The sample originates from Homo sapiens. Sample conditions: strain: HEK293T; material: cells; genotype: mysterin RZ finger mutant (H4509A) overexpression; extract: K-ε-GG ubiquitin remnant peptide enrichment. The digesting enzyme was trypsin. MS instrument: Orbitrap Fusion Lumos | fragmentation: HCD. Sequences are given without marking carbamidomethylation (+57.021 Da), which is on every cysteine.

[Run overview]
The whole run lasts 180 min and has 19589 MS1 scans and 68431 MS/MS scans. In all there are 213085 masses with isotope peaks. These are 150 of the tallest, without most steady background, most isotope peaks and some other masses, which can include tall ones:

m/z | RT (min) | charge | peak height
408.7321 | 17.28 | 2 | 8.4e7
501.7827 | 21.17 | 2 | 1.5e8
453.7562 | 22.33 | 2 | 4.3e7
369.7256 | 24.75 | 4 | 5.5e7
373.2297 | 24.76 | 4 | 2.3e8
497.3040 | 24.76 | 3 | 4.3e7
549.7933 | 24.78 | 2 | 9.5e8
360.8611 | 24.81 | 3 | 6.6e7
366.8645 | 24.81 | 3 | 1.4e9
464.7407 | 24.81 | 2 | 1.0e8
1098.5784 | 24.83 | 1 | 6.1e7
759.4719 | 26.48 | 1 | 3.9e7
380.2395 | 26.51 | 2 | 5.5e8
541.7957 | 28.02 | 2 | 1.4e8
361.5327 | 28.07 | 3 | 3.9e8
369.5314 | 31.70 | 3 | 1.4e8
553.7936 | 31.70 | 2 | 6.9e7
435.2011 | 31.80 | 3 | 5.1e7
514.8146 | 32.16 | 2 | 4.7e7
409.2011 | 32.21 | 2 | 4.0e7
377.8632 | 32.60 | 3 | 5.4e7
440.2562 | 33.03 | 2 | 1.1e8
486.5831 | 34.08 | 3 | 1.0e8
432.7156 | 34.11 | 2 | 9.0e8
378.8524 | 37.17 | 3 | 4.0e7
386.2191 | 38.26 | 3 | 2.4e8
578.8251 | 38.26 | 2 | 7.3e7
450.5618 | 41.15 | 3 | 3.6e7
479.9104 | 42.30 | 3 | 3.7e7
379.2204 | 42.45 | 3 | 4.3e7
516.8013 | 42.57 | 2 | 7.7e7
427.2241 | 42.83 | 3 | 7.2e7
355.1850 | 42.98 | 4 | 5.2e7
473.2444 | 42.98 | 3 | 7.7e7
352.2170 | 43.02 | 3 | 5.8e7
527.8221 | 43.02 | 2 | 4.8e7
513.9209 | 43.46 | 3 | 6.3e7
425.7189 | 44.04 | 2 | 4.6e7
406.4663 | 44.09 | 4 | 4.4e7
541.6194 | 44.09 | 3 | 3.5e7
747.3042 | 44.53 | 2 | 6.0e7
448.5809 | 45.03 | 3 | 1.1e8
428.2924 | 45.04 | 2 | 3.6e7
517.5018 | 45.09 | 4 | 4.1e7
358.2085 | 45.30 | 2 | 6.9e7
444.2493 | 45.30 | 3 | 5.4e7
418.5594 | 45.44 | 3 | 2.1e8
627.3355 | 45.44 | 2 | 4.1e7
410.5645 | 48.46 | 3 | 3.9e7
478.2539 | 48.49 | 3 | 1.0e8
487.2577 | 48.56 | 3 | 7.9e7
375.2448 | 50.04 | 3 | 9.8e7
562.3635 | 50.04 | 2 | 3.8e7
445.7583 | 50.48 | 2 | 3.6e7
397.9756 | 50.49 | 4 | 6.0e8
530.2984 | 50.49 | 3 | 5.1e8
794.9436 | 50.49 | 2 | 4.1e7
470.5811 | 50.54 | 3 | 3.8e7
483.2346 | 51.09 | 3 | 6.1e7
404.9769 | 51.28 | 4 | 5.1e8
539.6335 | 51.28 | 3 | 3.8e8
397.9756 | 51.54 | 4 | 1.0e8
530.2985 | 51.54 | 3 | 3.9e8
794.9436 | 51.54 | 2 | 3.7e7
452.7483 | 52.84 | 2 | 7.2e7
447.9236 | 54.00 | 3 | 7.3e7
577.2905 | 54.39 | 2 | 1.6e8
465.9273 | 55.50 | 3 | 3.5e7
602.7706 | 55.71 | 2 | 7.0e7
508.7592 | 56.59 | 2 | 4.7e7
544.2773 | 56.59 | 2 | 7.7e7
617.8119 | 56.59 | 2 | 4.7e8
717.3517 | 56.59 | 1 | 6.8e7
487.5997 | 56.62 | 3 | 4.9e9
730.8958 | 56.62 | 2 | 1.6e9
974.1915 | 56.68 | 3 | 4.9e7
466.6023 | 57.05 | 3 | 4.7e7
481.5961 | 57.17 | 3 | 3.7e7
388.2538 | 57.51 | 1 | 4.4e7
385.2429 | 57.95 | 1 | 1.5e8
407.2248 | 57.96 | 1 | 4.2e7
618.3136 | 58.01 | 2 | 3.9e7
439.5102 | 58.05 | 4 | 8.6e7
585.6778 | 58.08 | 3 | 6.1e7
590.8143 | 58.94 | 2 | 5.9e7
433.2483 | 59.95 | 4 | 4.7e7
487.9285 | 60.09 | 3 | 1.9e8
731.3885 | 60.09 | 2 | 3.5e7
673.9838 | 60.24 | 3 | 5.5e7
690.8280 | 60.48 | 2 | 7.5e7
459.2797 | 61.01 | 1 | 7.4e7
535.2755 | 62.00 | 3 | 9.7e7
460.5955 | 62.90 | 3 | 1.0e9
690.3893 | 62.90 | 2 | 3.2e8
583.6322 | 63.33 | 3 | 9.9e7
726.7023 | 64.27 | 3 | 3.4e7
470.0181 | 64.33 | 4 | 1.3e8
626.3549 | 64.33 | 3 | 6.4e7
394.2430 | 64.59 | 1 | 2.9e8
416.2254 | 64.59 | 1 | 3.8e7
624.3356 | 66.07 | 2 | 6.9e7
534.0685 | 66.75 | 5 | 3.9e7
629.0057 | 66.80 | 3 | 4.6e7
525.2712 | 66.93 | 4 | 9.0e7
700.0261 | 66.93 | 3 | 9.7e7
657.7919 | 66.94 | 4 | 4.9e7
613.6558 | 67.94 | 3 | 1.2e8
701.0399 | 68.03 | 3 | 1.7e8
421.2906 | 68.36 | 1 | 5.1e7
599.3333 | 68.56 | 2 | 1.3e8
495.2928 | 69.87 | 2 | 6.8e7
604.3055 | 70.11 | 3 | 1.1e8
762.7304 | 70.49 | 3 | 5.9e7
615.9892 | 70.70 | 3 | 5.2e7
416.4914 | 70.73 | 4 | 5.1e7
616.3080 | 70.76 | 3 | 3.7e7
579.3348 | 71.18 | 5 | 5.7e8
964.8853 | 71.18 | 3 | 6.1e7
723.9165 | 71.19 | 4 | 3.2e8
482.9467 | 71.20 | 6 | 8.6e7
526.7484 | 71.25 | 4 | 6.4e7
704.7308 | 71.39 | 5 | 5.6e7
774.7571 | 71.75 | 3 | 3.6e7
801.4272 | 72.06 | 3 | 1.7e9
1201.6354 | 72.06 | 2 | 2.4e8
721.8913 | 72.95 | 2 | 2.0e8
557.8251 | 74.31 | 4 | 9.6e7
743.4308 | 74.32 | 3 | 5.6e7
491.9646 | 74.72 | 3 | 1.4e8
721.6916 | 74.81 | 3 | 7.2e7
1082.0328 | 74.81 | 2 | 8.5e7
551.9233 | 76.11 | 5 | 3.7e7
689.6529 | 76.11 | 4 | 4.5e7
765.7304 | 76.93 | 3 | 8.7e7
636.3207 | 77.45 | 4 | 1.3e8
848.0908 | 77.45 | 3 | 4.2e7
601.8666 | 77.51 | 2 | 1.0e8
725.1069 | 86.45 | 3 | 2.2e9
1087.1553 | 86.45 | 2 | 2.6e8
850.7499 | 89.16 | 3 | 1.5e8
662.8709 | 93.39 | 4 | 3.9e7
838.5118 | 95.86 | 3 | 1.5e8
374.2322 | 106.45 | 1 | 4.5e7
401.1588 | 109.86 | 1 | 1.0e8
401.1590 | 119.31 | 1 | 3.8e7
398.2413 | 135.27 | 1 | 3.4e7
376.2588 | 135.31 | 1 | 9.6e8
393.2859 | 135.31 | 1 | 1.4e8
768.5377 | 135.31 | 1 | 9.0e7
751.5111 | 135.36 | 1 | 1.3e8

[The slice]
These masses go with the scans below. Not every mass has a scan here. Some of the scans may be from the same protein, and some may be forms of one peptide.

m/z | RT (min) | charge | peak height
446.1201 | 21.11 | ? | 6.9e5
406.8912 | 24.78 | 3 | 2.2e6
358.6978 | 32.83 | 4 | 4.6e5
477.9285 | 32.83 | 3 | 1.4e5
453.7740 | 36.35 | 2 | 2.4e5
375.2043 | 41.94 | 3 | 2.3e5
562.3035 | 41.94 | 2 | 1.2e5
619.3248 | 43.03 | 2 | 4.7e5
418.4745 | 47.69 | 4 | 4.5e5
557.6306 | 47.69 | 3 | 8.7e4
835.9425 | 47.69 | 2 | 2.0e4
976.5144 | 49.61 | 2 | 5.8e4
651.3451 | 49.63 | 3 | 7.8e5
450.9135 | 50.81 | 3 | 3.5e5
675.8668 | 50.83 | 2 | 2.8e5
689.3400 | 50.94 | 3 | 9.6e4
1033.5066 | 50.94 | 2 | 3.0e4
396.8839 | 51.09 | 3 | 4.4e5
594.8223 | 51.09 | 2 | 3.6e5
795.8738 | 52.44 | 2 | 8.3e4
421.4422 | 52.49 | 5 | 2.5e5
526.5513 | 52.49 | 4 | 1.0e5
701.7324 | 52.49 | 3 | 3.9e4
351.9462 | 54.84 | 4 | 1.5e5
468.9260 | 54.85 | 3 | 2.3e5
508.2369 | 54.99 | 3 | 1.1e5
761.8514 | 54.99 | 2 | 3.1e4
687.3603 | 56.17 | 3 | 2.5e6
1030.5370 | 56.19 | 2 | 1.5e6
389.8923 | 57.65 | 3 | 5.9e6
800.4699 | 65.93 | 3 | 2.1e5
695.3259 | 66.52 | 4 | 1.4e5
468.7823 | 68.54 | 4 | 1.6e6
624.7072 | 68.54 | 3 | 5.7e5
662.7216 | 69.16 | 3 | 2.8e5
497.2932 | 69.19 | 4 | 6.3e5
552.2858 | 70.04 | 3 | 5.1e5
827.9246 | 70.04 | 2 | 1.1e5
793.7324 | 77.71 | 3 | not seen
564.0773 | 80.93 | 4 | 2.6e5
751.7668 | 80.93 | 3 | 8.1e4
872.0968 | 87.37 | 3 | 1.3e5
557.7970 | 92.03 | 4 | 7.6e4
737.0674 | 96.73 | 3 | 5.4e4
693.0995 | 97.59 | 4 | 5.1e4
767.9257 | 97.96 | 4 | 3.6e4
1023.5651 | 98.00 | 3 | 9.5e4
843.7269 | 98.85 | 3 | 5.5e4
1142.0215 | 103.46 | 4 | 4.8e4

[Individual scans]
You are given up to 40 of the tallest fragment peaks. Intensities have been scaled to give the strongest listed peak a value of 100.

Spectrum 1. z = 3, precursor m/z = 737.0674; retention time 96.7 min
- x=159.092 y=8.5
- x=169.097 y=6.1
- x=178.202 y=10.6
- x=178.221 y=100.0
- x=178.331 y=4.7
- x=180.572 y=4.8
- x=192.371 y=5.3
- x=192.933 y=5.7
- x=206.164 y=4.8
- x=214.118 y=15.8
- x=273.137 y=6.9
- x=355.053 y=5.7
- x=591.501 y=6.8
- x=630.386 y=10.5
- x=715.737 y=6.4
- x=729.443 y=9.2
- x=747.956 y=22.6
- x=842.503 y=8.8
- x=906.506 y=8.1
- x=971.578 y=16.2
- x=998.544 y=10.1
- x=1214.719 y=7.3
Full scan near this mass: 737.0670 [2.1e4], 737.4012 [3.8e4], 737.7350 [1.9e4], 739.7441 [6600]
Assignment: VNWAEDPALK(gg)EIVLQLEK
Probability: 90%
Other contenders: nothing close
Ion assignments: 159.092 is imm W | 214.118 is b2 | 630.386 is y5 | 729.443 is y6 | 747.956 is y12++ | 971.578 is y8 | 998.544 is y16++

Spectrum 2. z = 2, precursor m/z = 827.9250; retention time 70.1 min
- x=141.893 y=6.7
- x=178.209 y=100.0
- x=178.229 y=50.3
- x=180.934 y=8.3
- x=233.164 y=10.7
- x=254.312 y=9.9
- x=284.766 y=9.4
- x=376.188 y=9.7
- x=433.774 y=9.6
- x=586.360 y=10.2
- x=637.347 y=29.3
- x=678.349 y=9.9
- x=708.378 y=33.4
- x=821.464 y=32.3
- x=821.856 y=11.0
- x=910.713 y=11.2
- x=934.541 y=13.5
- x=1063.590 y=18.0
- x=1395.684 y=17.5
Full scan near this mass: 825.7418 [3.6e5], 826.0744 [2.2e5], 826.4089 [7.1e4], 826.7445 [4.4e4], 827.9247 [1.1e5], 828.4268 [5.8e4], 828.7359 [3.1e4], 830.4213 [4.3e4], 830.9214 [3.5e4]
Assignment: IFDSEEILAGYK(gg)R
Probability: 99%
Other contenders: nothing close
Ion assignments: 233.164 is a2 | 376.188 is b3 | 637.347 is y4 | 708.378 is y5 | 821.464 is y6 | 934.541 is y7 | 1063.590 is y8

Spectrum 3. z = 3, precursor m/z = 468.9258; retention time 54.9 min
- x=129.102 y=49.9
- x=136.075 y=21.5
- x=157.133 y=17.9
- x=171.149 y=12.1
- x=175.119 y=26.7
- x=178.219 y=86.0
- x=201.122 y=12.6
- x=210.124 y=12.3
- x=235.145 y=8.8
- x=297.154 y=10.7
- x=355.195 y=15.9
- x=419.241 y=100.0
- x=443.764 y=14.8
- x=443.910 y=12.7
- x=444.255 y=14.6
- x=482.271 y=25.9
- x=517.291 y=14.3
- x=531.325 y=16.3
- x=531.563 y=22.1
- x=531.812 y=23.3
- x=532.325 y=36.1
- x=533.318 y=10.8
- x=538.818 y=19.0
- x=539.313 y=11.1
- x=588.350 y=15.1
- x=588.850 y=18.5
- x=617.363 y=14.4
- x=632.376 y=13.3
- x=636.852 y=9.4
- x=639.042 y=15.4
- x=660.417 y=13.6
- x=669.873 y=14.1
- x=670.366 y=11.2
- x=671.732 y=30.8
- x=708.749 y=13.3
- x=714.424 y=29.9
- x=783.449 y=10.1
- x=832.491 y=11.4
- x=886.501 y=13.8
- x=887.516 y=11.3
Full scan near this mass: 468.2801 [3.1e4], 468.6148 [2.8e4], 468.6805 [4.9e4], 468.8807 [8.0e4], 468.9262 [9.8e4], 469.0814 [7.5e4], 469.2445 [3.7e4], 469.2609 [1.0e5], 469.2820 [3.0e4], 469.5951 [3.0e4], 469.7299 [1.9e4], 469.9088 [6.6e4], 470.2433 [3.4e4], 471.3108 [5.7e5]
Assignment: EK(gg)FPEKIPFR
Probability: 99%
Other contenders: nothing close
Ion assignments: 175.119 is y1 | 210.124 is y3++ | 355.195 is int PEK | 419.241 is y3 | 443.764 is y7++ | 517.291 is y8++ | 532.325 is y4 | 660.417 is y5 | 886.501 is y7

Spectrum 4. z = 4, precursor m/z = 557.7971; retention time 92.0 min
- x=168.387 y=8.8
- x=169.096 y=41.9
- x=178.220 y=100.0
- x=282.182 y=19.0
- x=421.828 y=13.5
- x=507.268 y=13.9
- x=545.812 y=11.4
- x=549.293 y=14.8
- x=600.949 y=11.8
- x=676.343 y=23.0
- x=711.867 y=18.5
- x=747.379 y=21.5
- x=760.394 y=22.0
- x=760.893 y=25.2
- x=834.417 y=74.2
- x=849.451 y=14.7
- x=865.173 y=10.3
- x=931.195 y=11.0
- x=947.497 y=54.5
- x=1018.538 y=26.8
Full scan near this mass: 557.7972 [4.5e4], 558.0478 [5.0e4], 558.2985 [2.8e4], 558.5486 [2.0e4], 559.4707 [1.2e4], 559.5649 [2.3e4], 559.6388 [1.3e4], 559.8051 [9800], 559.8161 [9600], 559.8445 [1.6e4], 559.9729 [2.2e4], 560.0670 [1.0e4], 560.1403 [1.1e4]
Assignment: FFVTTLPAFFHAK(gg)DGIFR
Probability: 60%
Other contenders: nothing close
Ion assignments: 282.182 is int LPA | 507.268 is y12+++ | 676.343 is y10++ | 711.867 is y11++ | 760.394 is y12++ | 760.893 is y12++ isotope | 849.451 is y6 | 1018.538 is b17-H2O++

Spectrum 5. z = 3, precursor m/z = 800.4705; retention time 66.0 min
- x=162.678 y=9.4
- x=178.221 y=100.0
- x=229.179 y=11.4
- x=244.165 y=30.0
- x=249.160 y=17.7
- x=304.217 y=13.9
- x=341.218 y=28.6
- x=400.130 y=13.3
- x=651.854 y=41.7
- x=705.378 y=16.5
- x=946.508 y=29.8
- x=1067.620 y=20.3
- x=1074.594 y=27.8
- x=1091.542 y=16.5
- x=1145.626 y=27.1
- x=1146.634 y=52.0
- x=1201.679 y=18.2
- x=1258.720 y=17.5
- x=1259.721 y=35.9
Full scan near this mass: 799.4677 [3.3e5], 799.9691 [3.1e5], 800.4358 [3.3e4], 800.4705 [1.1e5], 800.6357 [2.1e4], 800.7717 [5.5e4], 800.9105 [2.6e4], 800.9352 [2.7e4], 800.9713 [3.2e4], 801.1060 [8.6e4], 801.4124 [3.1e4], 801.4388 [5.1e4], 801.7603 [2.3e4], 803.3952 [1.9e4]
Assignment: unidentified

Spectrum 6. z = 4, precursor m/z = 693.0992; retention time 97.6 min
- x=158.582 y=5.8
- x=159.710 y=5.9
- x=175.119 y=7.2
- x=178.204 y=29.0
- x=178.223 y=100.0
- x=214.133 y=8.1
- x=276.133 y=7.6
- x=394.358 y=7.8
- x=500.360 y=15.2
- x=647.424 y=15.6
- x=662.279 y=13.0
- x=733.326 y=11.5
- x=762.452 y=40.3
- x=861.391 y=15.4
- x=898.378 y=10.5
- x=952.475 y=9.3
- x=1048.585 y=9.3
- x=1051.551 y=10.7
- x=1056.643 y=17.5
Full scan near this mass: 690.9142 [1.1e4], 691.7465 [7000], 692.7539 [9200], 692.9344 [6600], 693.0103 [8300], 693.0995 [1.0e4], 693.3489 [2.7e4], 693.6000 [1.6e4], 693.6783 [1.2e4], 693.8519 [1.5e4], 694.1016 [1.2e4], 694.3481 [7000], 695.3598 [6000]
Assignment: LTGGSFTMK(gg)YHDMPDVIDFLVLR
Probability: 60%
Other contenders: nothing close
Ion assignments: 175.119 is y1 | 500.360 is y4 | 647.424 is y5 | 762.452 is y6

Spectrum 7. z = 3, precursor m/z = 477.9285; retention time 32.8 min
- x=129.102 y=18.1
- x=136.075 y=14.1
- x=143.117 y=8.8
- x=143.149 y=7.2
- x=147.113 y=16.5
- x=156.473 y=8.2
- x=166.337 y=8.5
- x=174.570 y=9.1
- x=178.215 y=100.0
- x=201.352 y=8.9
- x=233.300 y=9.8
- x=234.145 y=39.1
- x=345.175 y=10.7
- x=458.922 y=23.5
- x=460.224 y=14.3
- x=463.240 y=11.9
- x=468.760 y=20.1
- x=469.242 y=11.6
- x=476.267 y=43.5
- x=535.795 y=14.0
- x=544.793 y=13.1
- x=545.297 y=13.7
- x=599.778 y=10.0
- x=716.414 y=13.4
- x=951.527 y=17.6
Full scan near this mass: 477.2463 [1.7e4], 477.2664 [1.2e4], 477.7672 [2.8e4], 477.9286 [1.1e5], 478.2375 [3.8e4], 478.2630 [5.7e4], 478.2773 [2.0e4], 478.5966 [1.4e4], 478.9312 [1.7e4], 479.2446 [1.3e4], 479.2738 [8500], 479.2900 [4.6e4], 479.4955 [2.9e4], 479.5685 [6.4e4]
Assignment: TK(gg)HPQLHIESK
Probability: 99%
Other contenders: nothing close
Ion assignments: 129.102 is y1-H2O | 147.113 is y1 | 234.145 is y2 | 345.175 is y3-H2O | 463.240 is b3-H2O | 476.267 is y4 | 535.795 is y9-H2O++ | 544.793 is y9++ | 545.297 is y9++ isotope | 951.527 is y8

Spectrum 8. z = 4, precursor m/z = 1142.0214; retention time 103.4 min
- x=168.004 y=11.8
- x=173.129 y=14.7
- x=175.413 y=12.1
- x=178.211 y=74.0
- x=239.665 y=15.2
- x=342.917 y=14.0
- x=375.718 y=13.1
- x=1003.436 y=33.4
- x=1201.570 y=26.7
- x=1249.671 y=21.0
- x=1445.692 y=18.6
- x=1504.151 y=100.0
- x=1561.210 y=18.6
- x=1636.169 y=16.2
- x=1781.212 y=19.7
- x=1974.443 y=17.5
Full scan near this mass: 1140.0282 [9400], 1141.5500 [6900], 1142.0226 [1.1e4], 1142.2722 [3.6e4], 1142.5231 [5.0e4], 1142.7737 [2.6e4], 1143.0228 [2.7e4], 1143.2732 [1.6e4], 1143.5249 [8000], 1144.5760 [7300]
Assignment: unassigned

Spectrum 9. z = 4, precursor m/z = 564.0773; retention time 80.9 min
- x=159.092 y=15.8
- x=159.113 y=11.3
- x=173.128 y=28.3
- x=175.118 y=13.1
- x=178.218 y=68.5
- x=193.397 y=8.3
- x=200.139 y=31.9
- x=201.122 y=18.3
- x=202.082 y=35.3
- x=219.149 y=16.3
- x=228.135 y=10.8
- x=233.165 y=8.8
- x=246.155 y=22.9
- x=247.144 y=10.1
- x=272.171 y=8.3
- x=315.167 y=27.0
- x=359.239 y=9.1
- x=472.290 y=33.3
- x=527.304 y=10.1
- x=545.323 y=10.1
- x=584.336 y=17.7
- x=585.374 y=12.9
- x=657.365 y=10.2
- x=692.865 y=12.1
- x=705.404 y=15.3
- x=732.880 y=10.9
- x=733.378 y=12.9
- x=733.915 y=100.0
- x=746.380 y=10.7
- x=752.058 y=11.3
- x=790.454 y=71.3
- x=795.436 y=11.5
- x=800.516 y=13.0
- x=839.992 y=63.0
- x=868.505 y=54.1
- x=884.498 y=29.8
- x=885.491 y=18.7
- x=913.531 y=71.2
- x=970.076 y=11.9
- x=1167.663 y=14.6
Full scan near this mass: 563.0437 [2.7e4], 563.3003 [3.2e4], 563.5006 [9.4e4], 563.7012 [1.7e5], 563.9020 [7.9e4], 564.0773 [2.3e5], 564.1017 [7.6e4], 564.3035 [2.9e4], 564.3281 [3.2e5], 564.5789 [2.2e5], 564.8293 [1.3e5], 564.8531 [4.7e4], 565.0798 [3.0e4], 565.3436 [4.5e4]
Assignment: LSNIFVIGK(gg)GNKPWISLPR
Probability: 99%
Other contenders: nothing close
Ion assignments: 159.092 is imm W | 173.128 is a2 | 175.118 is y1 | 201.122 is b2 | 202.082 is int SN | 219.149 is int FV-CO | 228.135 is y4-NH3++ | 247.144 is int FV | 272.171 is y2 | 315.167 is b3 | 472.290 is y4 | 527.304 is y13+++ | 584.336 is y10++ | 585.374 is y5 | 657.365 is b6-NH3 | 705.404 is y11++ | 733.915 is y12++ | 790.454 is y13++ | 839.992 is y14++ | 868.505 is y7 | 913.531 is y15++ | 970.076 is y16++ | 1167.663 is y10

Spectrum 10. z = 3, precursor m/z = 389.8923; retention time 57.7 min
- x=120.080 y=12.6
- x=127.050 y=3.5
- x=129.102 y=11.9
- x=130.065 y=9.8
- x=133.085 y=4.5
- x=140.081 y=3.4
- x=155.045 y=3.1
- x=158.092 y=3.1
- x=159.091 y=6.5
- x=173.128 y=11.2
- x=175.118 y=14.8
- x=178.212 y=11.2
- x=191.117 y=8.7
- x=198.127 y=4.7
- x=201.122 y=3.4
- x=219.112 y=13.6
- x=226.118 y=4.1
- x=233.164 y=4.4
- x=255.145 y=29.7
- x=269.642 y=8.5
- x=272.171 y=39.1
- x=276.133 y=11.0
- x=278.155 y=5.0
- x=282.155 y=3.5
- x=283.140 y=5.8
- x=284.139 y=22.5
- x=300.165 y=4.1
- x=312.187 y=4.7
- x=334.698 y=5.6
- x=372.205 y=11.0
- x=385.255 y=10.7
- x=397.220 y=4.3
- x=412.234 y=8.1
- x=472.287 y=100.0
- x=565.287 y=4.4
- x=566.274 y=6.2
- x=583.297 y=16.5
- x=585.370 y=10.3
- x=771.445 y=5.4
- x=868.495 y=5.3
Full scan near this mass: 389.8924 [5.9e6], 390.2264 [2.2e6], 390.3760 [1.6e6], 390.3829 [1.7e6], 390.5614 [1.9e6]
Compared with scan 9, the neutral mass is about 1085.63 Da lighter. Recurring here: scan 9's y1, y2, y4, y5 and y7.
Assignment: GNKPWISLPR
Probability: 99%
Other contenders: nothing close
Ion assignments: 155.045 is b2-NH3 | 158.092 is y1-NH3 | 159.091 is imm W | 173.128 is int IS-CO | 175.118 is y1 | 201.122 is int IS | 255.145 is y2-NH3 | 272.171 is y2 | 282.155 is b3-H2O | 283.140 is b3-NH3 | 284.139 is int PW | 300.165 is b3 | 385.255 is y3 | 397.220 is b4 | 412.234 is int KPW | 472.287 is y4 | 565.287 is b5-H2O | 566.274 is b5-NH3 | 583.297 is b5 | 585.370 is y5 | 771.445 is y6 | 868.495 is y7

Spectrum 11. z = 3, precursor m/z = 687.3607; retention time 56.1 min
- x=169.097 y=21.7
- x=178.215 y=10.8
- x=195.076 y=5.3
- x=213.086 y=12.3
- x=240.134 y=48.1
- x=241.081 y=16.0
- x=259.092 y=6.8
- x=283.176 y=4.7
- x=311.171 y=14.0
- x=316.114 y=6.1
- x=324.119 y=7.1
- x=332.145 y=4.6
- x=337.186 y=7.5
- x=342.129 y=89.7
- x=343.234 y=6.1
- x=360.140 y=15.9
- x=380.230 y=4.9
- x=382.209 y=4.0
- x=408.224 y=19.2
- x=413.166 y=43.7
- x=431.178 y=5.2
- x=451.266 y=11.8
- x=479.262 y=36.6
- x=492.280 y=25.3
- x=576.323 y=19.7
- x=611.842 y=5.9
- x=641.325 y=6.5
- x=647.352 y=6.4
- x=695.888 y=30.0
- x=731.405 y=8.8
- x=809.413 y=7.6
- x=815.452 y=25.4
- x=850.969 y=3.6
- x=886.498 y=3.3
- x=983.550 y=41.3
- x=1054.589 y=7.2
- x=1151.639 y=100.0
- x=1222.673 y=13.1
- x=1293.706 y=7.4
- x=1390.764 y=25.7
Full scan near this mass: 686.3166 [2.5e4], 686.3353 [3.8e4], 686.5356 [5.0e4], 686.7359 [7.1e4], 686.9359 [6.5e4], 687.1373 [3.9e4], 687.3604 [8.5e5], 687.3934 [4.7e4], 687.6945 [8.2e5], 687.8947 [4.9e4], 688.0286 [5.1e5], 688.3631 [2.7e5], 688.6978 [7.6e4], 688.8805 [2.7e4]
Assignment: (ac)-SETAPAAPAAPAPAEK(gg)TPVK
Probability: 98%
Other contenders: nothing close
Ion assignments: 169.097 is int AP | 240.134 is int APA | 241.081 is b2-H2O | 259.092 is b2 | 311.171 is int APAA | 332.145 is a3 | 337.186 is int PAAP | 342.129 is b3-H2O | 343.234 is y3 | 360.140 is b3 | 408.224 is int PAAPA | 413.166 is b4-H2O | 431.178 is b4 | 479.262 is int PAAPAA | 492.280 is y8++ | 576.323 is y10++ | 611.842 is y11++ | 641.325 is int PAEK(gg)T | 695.888 is y13++ | 731.405 is y14++ | 815.452 is y6 | 850.969 is y17++ | 886.498 is y7 | 983.550 is y8 | 1054.589 is y9 | 1151.639 is y10 | 1222.673 is y11 | 1293.706 is y12 | 1390.764 is y13

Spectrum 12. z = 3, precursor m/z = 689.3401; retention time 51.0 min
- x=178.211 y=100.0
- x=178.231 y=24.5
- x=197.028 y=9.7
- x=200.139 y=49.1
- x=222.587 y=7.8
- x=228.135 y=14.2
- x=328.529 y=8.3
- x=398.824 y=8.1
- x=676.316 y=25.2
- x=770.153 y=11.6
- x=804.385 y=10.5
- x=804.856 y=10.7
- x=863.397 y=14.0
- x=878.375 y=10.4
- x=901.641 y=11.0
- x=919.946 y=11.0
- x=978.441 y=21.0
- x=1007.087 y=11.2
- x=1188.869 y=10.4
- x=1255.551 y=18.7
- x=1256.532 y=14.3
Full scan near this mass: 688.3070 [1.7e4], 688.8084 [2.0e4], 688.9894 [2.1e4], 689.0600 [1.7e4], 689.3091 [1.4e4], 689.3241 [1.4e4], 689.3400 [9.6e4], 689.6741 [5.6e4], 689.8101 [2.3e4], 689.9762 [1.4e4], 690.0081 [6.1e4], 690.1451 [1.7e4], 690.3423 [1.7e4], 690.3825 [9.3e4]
Assignment: NILVEK(gg)NYTNSPEESSK
Probability: 90%
Other contenders: nothing close
Ion assignments: 200.139 is a2 | 228.135 is b2 | 676.316 is y6 | 804.856 is y13-H2O++ | 863.397 is y14++ | 919.946 is y15++ | 978.441 is y9 | 1255.551 is y11

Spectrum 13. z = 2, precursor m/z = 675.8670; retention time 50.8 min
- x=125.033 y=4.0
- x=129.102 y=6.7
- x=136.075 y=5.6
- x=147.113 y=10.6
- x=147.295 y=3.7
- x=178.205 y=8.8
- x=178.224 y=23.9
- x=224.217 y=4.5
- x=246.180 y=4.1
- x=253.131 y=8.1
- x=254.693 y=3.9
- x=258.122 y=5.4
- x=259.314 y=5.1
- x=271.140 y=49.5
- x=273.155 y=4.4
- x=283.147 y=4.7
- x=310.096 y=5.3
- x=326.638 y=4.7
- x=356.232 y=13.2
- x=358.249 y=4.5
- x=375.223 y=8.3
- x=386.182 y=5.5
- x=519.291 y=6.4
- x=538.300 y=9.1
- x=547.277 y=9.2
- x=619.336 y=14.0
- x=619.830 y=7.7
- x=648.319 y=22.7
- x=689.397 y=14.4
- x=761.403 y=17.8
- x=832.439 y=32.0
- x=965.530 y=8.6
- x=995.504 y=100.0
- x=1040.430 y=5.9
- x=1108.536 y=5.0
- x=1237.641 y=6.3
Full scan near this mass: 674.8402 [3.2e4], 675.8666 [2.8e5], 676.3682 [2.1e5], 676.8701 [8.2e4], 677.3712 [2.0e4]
Assignment: LK(gg)YALTGDEVK
Probability: 99%
Other contenders: nothing close
Ion assignments: 129.102 is y1-H2O | 136.075 is imm Y | 147.113 is y1 | 246.180 is y2 | 356.232 is b2 | 375.223 is y3 | 519.291 is b3 | 547.277 is y5 | 648.319 is y6 | 761.403 is y7 | 832.439 is y8 | 995.504 is y9 | 1237.641 is y10

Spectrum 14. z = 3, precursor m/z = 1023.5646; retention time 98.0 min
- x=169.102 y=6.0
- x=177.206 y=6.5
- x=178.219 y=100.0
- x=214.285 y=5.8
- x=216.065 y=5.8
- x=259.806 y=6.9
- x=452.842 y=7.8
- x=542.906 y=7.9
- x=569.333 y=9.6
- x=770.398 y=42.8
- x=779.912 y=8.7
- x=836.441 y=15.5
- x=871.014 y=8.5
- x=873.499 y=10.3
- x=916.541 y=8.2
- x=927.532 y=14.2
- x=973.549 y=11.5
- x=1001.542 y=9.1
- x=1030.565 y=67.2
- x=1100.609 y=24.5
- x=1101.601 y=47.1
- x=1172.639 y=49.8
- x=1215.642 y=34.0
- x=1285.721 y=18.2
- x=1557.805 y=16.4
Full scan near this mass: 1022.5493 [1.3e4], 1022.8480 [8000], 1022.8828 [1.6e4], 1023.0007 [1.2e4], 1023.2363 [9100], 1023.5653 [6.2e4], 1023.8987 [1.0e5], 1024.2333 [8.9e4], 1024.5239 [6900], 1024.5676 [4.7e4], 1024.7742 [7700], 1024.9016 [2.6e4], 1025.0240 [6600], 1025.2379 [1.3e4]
Assignment: APFPLYALQVDPSTGLLIAAGGGGAAK(gg)TGIK
Probability: 85%
Other contenders: APFPLYALQVDPSTGLLIAAGGGGAAKTGIK(gg) 5%
Ion assignments for the leading candidate: 569.333 is int PSTGLL | 873.499 is b8 | 927.532 is y20++ | 973.549 is y10 | 1001.542 is b9 | 1030.565 is y11 | 1100.609 is b10 | 1101.601 is y12 | 1172.639 is y13 | 1215.642 is b11 | 1285.721 is y14 | 1557.805 is b15

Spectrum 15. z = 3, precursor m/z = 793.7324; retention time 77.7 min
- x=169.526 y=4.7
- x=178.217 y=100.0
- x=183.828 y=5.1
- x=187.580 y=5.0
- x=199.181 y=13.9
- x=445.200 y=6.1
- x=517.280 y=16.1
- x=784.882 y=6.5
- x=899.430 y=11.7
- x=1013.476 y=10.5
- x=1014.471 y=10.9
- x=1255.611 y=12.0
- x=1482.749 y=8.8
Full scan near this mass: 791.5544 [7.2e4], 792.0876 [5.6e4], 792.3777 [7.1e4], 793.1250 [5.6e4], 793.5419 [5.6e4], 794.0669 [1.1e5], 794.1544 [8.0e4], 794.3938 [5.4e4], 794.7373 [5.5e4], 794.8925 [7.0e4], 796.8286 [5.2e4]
Assignment: YK(gg)TNSSTKVLQDASNSIDHR isolated at M+1
Probability: 30%
Other contenders: YKTNSSTK(gg)VLQDASNSIDHR isolated at M+1 30%
Ion assignments for the leading candidate: 899.430 is y8 | 1014.471 is y9 | 1255.611 is y11 | 1482.749 is y13

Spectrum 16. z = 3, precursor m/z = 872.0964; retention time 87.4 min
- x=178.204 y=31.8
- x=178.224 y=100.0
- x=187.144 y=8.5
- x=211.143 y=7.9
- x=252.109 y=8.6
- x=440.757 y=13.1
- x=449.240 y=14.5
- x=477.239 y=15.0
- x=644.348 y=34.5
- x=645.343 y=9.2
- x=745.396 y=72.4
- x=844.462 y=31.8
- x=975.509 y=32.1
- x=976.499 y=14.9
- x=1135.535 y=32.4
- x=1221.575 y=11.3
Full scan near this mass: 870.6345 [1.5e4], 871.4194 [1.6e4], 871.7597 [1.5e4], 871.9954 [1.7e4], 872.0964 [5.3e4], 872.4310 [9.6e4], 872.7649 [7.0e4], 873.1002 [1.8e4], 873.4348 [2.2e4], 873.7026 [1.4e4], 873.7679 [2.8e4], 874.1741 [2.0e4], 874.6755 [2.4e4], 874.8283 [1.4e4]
Assignment: ITDFIK(gg)FDTGNLCMVTGGANLGR
Probability: 90%
Other contenders: nothing close
Ion assignments: 187.144 is a2 | 449.240 is a4 | 477.239 is b4 | 644.348 is y7 | 745.396 is y8 | 844.462 is y9 | 975.509 is y10 | 1135.535 is y11

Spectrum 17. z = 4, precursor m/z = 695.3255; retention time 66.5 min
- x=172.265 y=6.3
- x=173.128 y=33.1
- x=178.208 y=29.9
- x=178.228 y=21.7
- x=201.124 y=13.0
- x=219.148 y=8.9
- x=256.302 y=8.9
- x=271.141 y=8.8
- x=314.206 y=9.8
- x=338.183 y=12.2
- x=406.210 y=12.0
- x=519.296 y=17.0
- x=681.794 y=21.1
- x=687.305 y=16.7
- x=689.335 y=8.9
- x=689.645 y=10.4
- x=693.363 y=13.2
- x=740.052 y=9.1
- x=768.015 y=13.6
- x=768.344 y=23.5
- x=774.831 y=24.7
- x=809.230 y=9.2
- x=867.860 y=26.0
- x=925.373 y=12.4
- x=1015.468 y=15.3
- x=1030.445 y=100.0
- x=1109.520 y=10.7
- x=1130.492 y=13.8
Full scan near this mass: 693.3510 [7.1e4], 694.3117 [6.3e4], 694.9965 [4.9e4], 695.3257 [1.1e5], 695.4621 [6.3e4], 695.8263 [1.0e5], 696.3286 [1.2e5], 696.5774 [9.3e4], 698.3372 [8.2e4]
Assignment: SLIYK(gg)PLDGEWGTNPRDEECER
Probability: 90%
Other contenders: nothing close
Ion assignments: 173.128 is a2 | 201.124 is b2 | 314.206 is b3 | 406.210 is int YK(gg) | 519.296 is int IYK(gg) | 681.794 is y11++ | 687.305 is y17+++ | 768.015 is y18+++ | 768.344 is y18+++ isotope | 774.831 is y12++ | 867.860 is y14++ | 925.373 is y15++ | 1030.445 is y17++

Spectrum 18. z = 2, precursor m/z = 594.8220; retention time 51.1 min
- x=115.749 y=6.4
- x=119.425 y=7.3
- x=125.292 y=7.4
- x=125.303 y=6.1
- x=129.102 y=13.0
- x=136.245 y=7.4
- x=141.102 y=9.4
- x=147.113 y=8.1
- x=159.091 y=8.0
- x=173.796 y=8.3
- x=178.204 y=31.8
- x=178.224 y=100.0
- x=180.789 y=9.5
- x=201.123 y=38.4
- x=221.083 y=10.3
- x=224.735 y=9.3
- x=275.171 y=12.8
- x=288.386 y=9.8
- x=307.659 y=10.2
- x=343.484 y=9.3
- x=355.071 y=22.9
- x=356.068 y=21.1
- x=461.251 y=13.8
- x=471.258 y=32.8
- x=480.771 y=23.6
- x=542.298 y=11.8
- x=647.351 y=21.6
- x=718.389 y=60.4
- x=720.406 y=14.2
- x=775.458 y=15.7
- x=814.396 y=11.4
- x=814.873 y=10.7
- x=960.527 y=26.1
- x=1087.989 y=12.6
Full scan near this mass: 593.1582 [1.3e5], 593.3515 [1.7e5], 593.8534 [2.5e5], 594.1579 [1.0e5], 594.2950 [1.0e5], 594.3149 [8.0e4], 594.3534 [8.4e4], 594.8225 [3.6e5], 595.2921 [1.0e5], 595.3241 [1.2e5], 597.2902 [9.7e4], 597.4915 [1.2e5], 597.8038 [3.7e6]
Assignment: DLK(gg)ASVWQK
Probability: 99%
Other contenders: nothing close
Ion assignments: 129.102 is y1-H2O | 147.113 is y1 | 159.091 is imm W | 201.123 is a2 | 275.171 is y2 | 461.251 is y3 | 471.258 is b3 | 480.771 is y7++ | 542.298 is b4 | 647.351 is y5 | 718.389 is y6 | 960.527 is y7

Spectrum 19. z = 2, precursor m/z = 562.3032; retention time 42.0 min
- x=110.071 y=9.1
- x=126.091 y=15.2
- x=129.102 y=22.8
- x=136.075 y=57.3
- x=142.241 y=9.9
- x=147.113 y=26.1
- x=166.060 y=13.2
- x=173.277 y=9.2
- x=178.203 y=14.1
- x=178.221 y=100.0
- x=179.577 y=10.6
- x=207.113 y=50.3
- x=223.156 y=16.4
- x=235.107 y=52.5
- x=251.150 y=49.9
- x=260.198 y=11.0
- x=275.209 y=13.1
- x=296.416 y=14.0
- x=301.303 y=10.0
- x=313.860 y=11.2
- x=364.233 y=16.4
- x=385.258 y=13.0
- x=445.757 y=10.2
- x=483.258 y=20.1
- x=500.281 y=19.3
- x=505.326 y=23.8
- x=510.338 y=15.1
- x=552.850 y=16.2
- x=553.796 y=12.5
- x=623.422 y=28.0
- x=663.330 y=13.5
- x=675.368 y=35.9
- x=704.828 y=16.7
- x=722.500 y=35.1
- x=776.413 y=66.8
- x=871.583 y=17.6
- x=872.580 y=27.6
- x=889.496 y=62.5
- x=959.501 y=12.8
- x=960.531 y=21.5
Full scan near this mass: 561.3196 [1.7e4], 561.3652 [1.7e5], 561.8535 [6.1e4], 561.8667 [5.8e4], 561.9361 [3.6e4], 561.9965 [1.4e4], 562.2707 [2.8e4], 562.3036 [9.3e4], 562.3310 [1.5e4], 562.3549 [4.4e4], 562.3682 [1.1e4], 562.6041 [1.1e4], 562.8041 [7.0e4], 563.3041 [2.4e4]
Assignment: YALTGDEVKK
Probability: 99%
Other contenders: nothing close
Ion assignments: 129.102 is y1-H2O | 136.075 is imm Y | 147.113 is y1 | 207.113 is a2 | 235.107 is b2 | 275.209 is y2 | 553.796 is prec-NH3++ | 675.368 is y6 | 776.413 is y7 | 889.496 is y8 | 960.531 is y9

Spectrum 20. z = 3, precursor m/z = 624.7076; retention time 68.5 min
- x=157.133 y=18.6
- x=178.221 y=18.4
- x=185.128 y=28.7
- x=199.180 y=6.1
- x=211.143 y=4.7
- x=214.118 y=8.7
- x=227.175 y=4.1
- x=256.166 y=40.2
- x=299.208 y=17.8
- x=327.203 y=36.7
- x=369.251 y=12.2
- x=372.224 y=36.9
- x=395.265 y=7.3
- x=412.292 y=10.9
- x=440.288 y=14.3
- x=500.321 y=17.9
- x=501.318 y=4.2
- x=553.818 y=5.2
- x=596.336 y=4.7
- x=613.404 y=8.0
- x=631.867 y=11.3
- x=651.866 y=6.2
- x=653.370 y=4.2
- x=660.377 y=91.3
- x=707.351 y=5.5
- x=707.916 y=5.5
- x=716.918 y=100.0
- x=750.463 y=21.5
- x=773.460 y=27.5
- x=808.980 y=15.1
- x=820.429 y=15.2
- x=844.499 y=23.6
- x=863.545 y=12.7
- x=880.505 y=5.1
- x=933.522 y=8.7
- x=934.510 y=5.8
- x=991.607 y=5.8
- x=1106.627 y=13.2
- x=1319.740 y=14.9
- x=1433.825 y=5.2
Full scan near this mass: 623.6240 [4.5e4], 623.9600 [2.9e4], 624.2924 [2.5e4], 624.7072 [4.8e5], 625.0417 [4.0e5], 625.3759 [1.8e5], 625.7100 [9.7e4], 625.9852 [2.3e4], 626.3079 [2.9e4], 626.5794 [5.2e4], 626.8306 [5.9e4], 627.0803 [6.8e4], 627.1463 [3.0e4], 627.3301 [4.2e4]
Assignment: LAAAILGGVDQIHIKPGAK
Probability: 99%
Other contenders: nothing close
Ion assignments: 157.133 is a2 | 185.128 is b2 | 199.180 is int IL-CO | 214.118 is int AAA | 227.175 is int IL | 256.166 is b3 | 299.208 is a4 | 327.203 is b4 | 369.251 is int AAIL | 372.224 is y4 | 412.292 is a5 | 440.288 is b5 | 500.321 is y5 | 553.818 is y10++ | 613.404 is y6 | 631.867 is y12++ | 651.866 is y13-NH3++ | 660.377 is y13++ | 707.916 is y14-H2O++ | 716.918 is y14++ | 750.463 is y7 | 773.460 is y15++ | 808.980 is y16++ | 844.499 is y17++ | 863.545 is y8 | 991.607 is y9 | 1106.627 is y10 | 1319.740 is y13

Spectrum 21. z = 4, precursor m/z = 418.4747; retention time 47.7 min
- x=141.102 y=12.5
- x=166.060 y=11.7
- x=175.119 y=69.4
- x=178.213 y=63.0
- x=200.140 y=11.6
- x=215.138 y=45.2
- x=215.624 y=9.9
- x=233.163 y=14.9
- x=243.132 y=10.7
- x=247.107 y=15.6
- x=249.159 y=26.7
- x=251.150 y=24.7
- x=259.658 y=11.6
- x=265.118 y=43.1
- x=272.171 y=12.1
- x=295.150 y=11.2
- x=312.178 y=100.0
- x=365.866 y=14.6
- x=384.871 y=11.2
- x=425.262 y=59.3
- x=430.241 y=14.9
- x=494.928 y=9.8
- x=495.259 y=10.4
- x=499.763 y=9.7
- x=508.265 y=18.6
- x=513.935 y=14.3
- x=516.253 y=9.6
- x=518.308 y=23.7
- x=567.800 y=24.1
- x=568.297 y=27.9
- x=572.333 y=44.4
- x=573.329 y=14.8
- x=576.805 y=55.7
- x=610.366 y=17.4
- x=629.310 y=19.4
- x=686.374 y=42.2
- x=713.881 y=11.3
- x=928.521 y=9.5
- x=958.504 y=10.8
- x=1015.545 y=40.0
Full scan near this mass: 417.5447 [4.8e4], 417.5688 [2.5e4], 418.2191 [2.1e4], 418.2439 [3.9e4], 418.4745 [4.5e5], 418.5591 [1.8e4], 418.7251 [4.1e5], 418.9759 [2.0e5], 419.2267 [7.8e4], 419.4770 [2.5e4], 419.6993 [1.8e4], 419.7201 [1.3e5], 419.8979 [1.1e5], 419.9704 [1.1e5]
Assignment: IEYIHSK(gg)NFIHR
Probability: 99%
Other contenders: nothing close
Ion assignments: 175.119 is y1 | 215.138 is a2 | 243.132 is b2 | 251.150 is int IH | 295.150 is y2-NH3 | 312.178 is y2 | 384.871 is y8+++ | 425.262 is y3 | 499.763 is y7-NH3++ | 567.800 is y8-H2O++ | 568.297 is y8-NH3++ | 572.333 is y4 | 576.805 is y8++ | 686.374 is y5 | 928.521 is y6 | 1015.545 is y7

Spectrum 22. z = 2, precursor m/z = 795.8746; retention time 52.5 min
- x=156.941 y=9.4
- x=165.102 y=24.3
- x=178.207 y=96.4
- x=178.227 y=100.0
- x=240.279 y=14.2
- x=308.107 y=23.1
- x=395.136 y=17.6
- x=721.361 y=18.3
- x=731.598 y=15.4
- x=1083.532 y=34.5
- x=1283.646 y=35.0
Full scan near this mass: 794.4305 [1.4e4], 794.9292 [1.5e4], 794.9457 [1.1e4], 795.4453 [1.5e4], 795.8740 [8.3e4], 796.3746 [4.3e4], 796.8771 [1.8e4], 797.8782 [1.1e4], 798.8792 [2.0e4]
Assignment: FCSLSFQATK(gg)CK
Probability: 80%
Other contenders: FCSLSFQATKCK(gg) 5%
Ion assignments for the leading candidate: 308.107 is b2 | 395.136 is b3 | 721.361 is y5 | 1083.532 is y8 | 1283.646 is y10

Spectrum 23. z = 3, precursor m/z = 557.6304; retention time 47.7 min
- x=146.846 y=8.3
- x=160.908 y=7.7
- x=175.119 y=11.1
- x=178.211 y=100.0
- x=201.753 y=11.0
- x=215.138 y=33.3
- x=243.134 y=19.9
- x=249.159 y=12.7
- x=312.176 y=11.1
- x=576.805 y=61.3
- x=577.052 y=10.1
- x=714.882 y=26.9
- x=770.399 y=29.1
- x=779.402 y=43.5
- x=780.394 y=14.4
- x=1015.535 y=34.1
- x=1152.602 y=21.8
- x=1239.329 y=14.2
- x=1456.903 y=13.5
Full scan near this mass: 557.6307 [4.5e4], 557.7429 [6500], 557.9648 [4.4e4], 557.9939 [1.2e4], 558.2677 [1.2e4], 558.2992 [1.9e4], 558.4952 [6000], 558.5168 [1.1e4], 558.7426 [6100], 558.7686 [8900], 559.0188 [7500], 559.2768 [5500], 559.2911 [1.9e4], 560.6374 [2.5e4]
The same neutral mass as scan 21, in a different charge state and at about the same time. The peaks in common include scan 21's b2, y1, y2, y7 and y8++.
Assignment: IEYIHSK(gg)NFIHR
Probability: 99%
Other contenders: nothing close
Ion assignments: 175.119 is y1 | 215.138 is a2 | 243.134 is b2 | 312.176 is y2 | 576.805 is y8++ | 714.882 is y10++ | 770.399 is y11-H2O++ | 779.402 is y11++ | 1015.535 is y7 | 1152.602 is y8

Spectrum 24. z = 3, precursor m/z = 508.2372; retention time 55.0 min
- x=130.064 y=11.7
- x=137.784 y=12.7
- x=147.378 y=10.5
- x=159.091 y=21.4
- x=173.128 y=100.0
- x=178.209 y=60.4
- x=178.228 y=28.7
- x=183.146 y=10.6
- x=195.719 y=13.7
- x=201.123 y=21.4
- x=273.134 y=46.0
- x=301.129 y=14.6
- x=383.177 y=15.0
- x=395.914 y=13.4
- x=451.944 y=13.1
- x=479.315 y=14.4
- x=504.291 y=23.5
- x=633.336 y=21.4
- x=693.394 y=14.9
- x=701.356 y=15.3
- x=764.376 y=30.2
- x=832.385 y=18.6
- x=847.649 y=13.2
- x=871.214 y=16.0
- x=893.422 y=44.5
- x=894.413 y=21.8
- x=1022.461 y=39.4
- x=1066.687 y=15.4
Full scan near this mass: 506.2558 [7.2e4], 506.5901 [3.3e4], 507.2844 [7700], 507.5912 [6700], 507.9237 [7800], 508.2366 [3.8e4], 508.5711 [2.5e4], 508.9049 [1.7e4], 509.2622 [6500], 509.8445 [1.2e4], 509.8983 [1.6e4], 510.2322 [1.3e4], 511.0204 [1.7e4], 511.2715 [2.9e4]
Assignment: SLNWEEMEK(gg)SR
Probability: 99%
Other contenders: nothing close
Ion assignments: 159.091 is imm W | 173.128 is a2 | 201.123 is b2 | 273.134 is int NW-CO | 301.129 is int NW | 504.291 is y3 | 633.336 is y4 | 764.376 is y5 | 893.422 is y6 | 1022.461 is y7

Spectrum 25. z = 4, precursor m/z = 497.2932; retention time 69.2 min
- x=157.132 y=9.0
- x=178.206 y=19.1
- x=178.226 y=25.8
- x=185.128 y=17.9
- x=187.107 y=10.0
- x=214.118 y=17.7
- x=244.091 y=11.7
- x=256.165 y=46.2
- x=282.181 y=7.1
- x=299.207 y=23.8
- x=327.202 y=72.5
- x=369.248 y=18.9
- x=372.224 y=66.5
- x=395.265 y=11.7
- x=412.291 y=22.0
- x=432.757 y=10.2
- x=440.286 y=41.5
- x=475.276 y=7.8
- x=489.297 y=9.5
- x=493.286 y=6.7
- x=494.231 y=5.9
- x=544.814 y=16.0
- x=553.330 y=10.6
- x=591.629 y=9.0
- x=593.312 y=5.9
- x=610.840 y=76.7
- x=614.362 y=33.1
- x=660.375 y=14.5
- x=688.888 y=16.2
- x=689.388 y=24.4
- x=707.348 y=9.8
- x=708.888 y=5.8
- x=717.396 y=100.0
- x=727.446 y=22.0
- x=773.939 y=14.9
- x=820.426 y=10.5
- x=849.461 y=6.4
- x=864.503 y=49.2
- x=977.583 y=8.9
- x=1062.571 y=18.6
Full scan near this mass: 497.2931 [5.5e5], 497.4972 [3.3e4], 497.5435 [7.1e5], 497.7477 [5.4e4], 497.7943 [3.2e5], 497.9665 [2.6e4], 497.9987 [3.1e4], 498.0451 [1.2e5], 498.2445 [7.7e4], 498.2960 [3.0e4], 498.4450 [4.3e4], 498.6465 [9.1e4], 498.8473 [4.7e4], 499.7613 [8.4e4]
Relative to scan 20, this peptide measures about 114.04 Da heavier. The peaks in common include that scan's b2, b3, b4, b5 and y4. Moved by the same mass, divided by the ion's charge: scan 20's y5 to 614.362, y6 to 727.446, y7 to 864.503, y8 to 977.583, y10++ to 610.840.
Assignment: LAAAILGGVDQIHIK(gg)PGAK
Probability: 99%
Other contenders: nothing close
Ion assignments: 157.132 is a2 | 185.128 is b2 | 214.118 is int AAA | 244.091 is int DQ | 256.165 is b3 | 299.207 is a4 | 327.202 is b4 | 369.248 is int AAIL | 372.224 is y4 | 412.291 is a5 | 432.757 is y7++ | 440.286 is b5 | 489.297 is y8++ | 493.286 is int HIK(gg) | 494.231 is int DQIH | 544.814 is y9-NH3++ | 553.330 is y9++ | 610.840 is y10++ | 614.362 is y5 | 660.375 is y11++ | 688.888 is y12++ | 689.388 is y12++ isotope | 708.888 is y13-NH3++ | 717.396 is y13++ | 727.446 is y6 | 773.939 is y14++ | 864.503 is y7 | 977.583 is y8

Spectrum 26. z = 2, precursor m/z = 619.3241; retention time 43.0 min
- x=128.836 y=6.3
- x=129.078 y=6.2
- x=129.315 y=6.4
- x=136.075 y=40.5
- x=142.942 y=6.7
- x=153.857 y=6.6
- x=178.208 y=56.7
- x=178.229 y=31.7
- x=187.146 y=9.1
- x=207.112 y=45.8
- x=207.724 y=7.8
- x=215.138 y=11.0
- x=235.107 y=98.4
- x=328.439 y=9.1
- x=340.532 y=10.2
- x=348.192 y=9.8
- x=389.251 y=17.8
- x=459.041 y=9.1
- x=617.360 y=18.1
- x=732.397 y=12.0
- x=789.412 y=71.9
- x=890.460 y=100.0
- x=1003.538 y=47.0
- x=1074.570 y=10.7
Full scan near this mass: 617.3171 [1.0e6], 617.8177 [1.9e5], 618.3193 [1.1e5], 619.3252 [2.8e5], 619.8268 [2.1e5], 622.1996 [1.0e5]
Compared with scan 19, this peptide measures about 114.04 Da heavier. Recurring here: that scan's b2. Moved by the same mass: scan 19's y2 to 389.251, y6 to 789.412, y7 to 890.460, y8 to 1003.538, y9 to 1074.570.
Assignment: YALTGDEVK(gg)K
Probability: 75%
Other contenders: YALTGDEVKK(gg) 20%
Ion assignments for the leading candidate: 136.075 is imm Y | 187.146 is int LT-CO | 207.112 is a2 | 215.138 is int LT | 235.107 is b2 | 348.192 is b3 | 389.251 is y2 | 617.360 is y4 | 732.397 is y5 | 789.412 is y6 | 890.460 is y7 | 1003.538 is y8 | 1074.570 is y9

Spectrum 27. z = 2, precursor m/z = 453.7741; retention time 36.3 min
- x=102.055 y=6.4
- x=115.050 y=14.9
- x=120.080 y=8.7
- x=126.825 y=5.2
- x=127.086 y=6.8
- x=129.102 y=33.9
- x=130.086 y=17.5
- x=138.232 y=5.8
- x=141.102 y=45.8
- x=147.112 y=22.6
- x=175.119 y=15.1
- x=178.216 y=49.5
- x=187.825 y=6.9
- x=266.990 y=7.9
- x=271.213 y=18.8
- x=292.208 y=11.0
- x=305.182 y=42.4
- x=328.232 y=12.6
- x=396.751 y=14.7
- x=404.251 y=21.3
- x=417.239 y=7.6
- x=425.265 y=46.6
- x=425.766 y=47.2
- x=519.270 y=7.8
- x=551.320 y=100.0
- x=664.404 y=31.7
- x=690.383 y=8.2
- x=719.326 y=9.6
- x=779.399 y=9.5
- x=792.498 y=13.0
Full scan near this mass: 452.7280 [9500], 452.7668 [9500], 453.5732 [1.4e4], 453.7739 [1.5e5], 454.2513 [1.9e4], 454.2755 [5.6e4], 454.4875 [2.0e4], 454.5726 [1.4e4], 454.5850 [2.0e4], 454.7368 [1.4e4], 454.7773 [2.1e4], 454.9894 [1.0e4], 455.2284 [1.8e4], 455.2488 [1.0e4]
Assignment: K(gg)IFVGTK
Probability: 99%
Other contenders: nothing close
Ion assignments: 120.080 is imm F | 129.102 is y1-H2O | 130.086 is y1-NH3 | 147.112 is y1 | 305.182 is y3 | 328.232 is a2 | 404.251 is y4 | 551.320 is y5 | 664.404 is y6

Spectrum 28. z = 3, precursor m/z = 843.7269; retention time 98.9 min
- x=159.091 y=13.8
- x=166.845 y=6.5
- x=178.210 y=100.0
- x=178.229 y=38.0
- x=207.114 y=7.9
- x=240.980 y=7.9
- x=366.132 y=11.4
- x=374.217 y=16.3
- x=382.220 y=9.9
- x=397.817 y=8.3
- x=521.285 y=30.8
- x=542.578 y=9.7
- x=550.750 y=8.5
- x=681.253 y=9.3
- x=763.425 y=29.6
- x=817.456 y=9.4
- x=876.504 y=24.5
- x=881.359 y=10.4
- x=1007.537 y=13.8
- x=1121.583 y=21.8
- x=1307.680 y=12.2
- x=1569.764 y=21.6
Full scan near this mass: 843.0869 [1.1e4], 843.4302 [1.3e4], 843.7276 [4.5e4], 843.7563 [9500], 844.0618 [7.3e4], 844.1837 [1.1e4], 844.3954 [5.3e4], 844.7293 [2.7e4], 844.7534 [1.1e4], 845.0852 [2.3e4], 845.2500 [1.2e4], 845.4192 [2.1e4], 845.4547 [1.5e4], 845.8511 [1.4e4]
Assignment: QGFSYDYVFDWNMLK(gg)FGAAR
Probability: 90%
Other contenders: nothing close
Ion assignments: 159.091 is imm W | 366.132 is int SYD | 374.217 is y4 | 382.220 is y6++ | 521.285 is y5 | 681.253 is b6-NH3 | 763.425 is y6 | 876.504 is y7 | 1007.537 is y8 | 1121.583 is y9 | 1307.680 is y10 | 1569.764 is y12

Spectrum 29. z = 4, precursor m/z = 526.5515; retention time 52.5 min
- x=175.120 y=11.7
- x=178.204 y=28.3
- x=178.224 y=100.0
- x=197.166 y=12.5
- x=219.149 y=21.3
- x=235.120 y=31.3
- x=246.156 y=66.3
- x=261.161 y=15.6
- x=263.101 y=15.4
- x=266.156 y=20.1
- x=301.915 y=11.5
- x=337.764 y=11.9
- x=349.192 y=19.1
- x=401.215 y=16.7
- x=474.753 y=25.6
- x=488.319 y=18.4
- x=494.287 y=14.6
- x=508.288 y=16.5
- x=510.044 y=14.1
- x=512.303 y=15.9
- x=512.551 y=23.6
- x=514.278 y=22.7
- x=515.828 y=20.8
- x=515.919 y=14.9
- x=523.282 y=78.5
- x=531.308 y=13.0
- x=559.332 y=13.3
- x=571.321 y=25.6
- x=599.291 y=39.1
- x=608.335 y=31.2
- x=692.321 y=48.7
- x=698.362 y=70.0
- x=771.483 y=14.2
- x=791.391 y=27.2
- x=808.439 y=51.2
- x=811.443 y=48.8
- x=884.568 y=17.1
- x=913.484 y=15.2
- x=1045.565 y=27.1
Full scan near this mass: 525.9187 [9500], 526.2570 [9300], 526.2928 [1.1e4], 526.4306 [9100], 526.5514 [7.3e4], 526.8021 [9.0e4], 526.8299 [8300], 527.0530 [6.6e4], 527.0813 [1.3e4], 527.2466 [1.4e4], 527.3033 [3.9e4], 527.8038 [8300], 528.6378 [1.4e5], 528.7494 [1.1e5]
Assignment: KIFVGTK(gg)GIPHLVTHDAR
Probability: 95%
Other contenders: nothing close
Ion assignments: 175.120 is y1 | 235.120 is int PH | 246.156 is y2 | 261.161 is int IF | 349.192 is y9+++ | 401.215 is int GTK(gg) | 474.753 is y8++ | 488.319 is b4 | 514.278 is y9-H2O++ | 523.282 is y9++ | 599.291 is y5 | 608.335 is y11++ | 698.362 is y6 | 808.439 is y14++ | 811.443 is y7 | 1045.565 is y9

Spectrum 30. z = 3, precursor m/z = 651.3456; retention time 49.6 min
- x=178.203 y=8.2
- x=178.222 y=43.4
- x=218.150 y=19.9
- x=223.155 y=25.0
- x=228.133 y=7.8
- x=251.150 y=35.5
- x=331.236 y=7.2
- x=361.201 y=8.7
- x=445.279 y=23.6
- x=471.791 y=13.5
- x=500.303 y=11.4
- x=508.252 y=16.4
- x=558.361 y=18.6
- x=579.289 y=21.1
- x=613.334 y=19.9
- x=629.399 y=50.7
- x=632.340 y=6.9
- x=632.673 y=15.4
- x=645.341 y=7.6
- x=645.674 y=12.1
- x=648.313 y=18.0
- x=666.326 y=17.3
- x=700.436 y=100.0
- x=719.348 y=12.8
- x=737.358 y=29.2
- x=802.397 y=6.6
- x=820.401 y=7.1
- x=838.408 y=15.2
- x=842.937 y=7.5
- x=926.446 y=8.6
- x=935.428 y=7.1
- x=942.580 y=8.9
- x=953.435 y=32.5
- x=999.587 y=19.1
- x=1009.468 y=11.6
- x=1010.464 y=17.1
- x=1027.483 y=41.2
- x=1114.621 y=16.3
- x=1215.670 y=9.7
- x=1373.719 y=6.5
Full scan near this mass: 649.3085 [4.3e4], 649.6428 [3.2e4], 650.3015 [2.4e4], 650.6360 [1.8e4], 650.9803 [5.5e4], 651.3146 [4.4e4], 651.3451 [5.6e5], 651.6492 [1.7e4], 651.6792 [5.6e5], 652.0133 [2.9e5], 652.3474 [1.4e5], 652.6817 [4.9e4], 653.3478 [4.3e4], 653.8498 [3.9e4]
Assignment: HLQEASATDGK(gg)AAINLAK
Probability: 99%
Other contenders: nothing close
Ion assignments: 218.150 is y2 | 223.155 is a2 | 228.133 is int IN | 251.150 is b2 | 331.236 is y3 | 361.201 is b3-H2O | 445.279 is y4 | 471.791 is y8++ | 500.303 is y9++ | 508.252 is b4 | 558.361 is y5 | 579.289 is b5 | 629.399 is y6 | 645.341 is prec-H2O+++ | 645.674 is prec-NH3+++ | 648.313 is b6-H2O | 666.326 is b6 | 700.436 is y7 | 719.348 is b7-H2O | 737.358 is b7 | 802.397 is b15-H2O++ | 820.401 is b8-H2O | 838.408 is b8 | 842.937 is y16-NH3++ | 935.428 is b9-H2O | 942.580 is y8 | 953.435 is b9 | 999.587 is y9 | 1010.464 is b10 | 1114.621 is y10 | 1215.670 is y11

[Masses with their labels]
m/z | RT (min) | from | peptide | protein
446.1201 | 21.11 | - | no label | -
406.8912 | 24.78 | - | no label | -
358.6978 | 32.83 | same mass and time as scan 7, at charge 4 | TK(gg)HPQLHIESK | CSNK1E (or a close relative)
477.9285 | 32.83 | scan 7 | TK(gg)HPQLHIESK | CSNK1E (or a close relative)
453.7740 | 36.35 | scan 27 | K(gg)IFVGTK | RPS4X
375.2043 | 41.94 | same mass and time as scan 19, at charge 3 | YALTGDEVKK | RPS4X (or a close relative)
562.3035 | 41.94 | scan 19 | YALTGDEVKK | RPS4X (or a close relative)
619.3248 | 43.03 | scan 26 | YALTGDEVK(gg)K (site uncertain) | RPS4X (or a close relative)
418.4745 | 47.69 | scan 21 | IEYIHSK(gg)NFIHR | CSNK1E (or a close relative)
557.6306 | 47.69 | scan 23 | IEYIHSK(gg)NFIHR | CSNK1E (or a close relative)
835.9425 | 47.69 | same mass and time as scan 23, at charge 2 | IEYIHSK(gg)NFIHR | CSNK1E (or a close relative)
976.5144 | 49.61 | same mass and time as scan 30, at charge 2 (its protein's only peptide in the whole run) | HLQEASATDGK(gg)AAINLAK | a variant or close relative of GPR107 (rests on one peptide)
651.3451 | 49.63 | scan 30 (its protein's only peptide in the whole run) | HLQEASATDGK(gg)AAINLAK | a variant or close relative of GPR107 (rests on one peptide)
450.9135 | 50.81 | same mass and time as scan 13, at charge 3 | LK(gg)YALTGDEVK | RPS4X (or a close relative)
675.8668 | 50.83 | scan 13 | LK(gg)YALTGDEVK | RPS4X (or a close relative)
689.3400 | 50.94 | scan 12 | NILVEK(gg)NYTNSPEESSK | IMPACT
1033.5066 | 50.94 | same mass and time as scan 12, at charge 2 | NILVEK(gg)NYTNSPEESSK | IMPACT
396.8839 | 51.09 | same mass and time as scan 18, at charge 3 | DLK(gg)ASVWQK | PREB
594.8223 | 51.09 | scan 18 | DLK(gg)ASVWQK | PREB
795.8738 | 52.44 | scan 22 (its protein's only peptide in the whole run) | FCSLSFQATK(gg)CK (site uncertain) | TDRD7 (rests on one peptide)
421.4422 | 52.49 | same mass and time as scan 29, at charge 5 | KIFVGTK(gg)GIPHLVTHDAR | RPS4X
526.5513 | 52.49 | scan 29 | KIFVGTK(gg)GIPHLVTHDAR | RPS4X
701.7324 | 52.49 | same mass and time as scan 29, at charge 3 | KIFVGTK(gg)GIPHLVTHDAR | RPS4X
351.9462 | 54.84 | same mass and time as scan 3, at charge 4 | EK(gg)FPEKIPFR | MTOR
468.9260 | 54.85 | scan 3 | EK(gg)FPEKIPFR | MTOR
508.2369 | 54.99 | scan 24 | SLNWEEMEK(gg)SR | PSMG2
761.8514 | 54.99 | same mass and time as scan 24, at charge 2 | SLNWEEMEK(gg)SR | PSMG2
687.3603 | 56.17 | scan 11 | (ac)-SETAPAAPAAPAPAEK(gg)TPVK | H1-4
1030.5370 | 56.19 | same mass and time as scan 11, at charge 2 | (ac)-SETAPAAPAAPAPAEK(gg)TPVK | H1-4
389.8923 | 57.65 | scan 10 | GNKPWISLPR | RPS4X (or a close relative)
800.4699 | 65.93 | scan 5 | no label | -
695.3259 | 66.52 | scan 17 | SLIYK(gg)PLDGEWGTNPRDEECER | PHIP
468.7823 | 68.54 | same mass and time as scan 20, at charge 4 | LAAAILGGVDQIHIKPGAK | FBL
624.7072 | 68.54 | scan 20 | LAAAILGGVDQIHIKPGAK | FBL
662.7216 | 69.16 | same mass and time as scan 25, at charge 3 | LAAAILGGVDQIHIK(gg)PGAK | FBL
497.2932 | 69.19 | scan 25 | LAAAILGGVDQIHIK(gg)PGAK | FBL
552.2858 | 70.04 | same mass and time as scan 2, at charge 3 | IFDSEEILAGYK(gg)R | NARS1
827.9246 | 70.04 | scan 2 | IFDSEEILAGYK(gg)R | NARS1
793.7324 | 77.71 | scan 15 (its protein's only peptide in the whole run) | YK(gg)TNSSTKVLQDASNSIDHR isolated at M+1 (only a guess) | GPSM2, if the peptide is right (rests on one peptide)
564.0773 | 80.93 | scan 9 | LSNIFVIGK(gg)GNKPWISLPR | RPS4X
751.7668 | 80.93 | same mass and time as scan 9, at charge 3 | LSNIFVIGK(gg)GNKPWISLPR | RPS4X
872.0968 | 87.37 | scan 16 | ITDFIK(gg)FDTGNLCMVTGGANLGR | RPS4X
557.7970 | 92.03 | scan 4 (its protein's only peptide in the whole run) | FFVTTLPAFFHAK(gg)DGIFR (uncertain) | TMX4, if the peptide is right (rests on one peptide)
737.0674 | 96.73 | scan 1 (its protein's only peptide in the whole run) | VNWAEDPALK(gg)EIVLQLEK | CENPH (rests on one peptide)
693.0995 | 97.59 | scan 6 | LTGGSFTMK(gg)YHDMPDVIDFLVLR (uncertain) | PHIP, if the peptide is right
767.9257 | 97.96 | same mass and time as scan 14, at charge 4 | APFPLYALQVDPSTGLLIAAGGGGAAK(gg)TGIK (site uncertain) | PREB
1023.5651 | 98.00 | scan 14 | APFPLYALQVDPSTGLLIAAGGGGAAK(gg)TGIK (site uncertain) | PREB
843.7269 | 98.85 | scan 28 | QGFSYDYVFDWNMLK(gg)FGAAR | CSNK1E
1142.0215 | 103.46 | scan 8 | no label | -

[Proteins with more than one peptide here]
- Scans 7, 21, 23 and 28: 3 peptides of Casein kinase I isoform epsilon (CSNK1E, P49674). These scans cover residues 44-54, 116-127 and 280-299 of its 416 residues. 2 of the peptides could also come from a close relative.
- Scans 9, 10, 13, 16, 19, 26, 27 and 29: 7 peptides of Small ribosomal subunit protein eS4, X isoform (RPS4X, P62701). These scans cover residues 52-63, 128-145, 169-191 and 222-240 of its 263 residues. 3 of the peptides could also come from a close relative.
- Scans 14 and 18: 2 peptides of Guanine nucleotide-exchange factor SEC12 (PREB, Q9HCU5). These scans cover residues 12-42 and 216-224 of its 417 residues.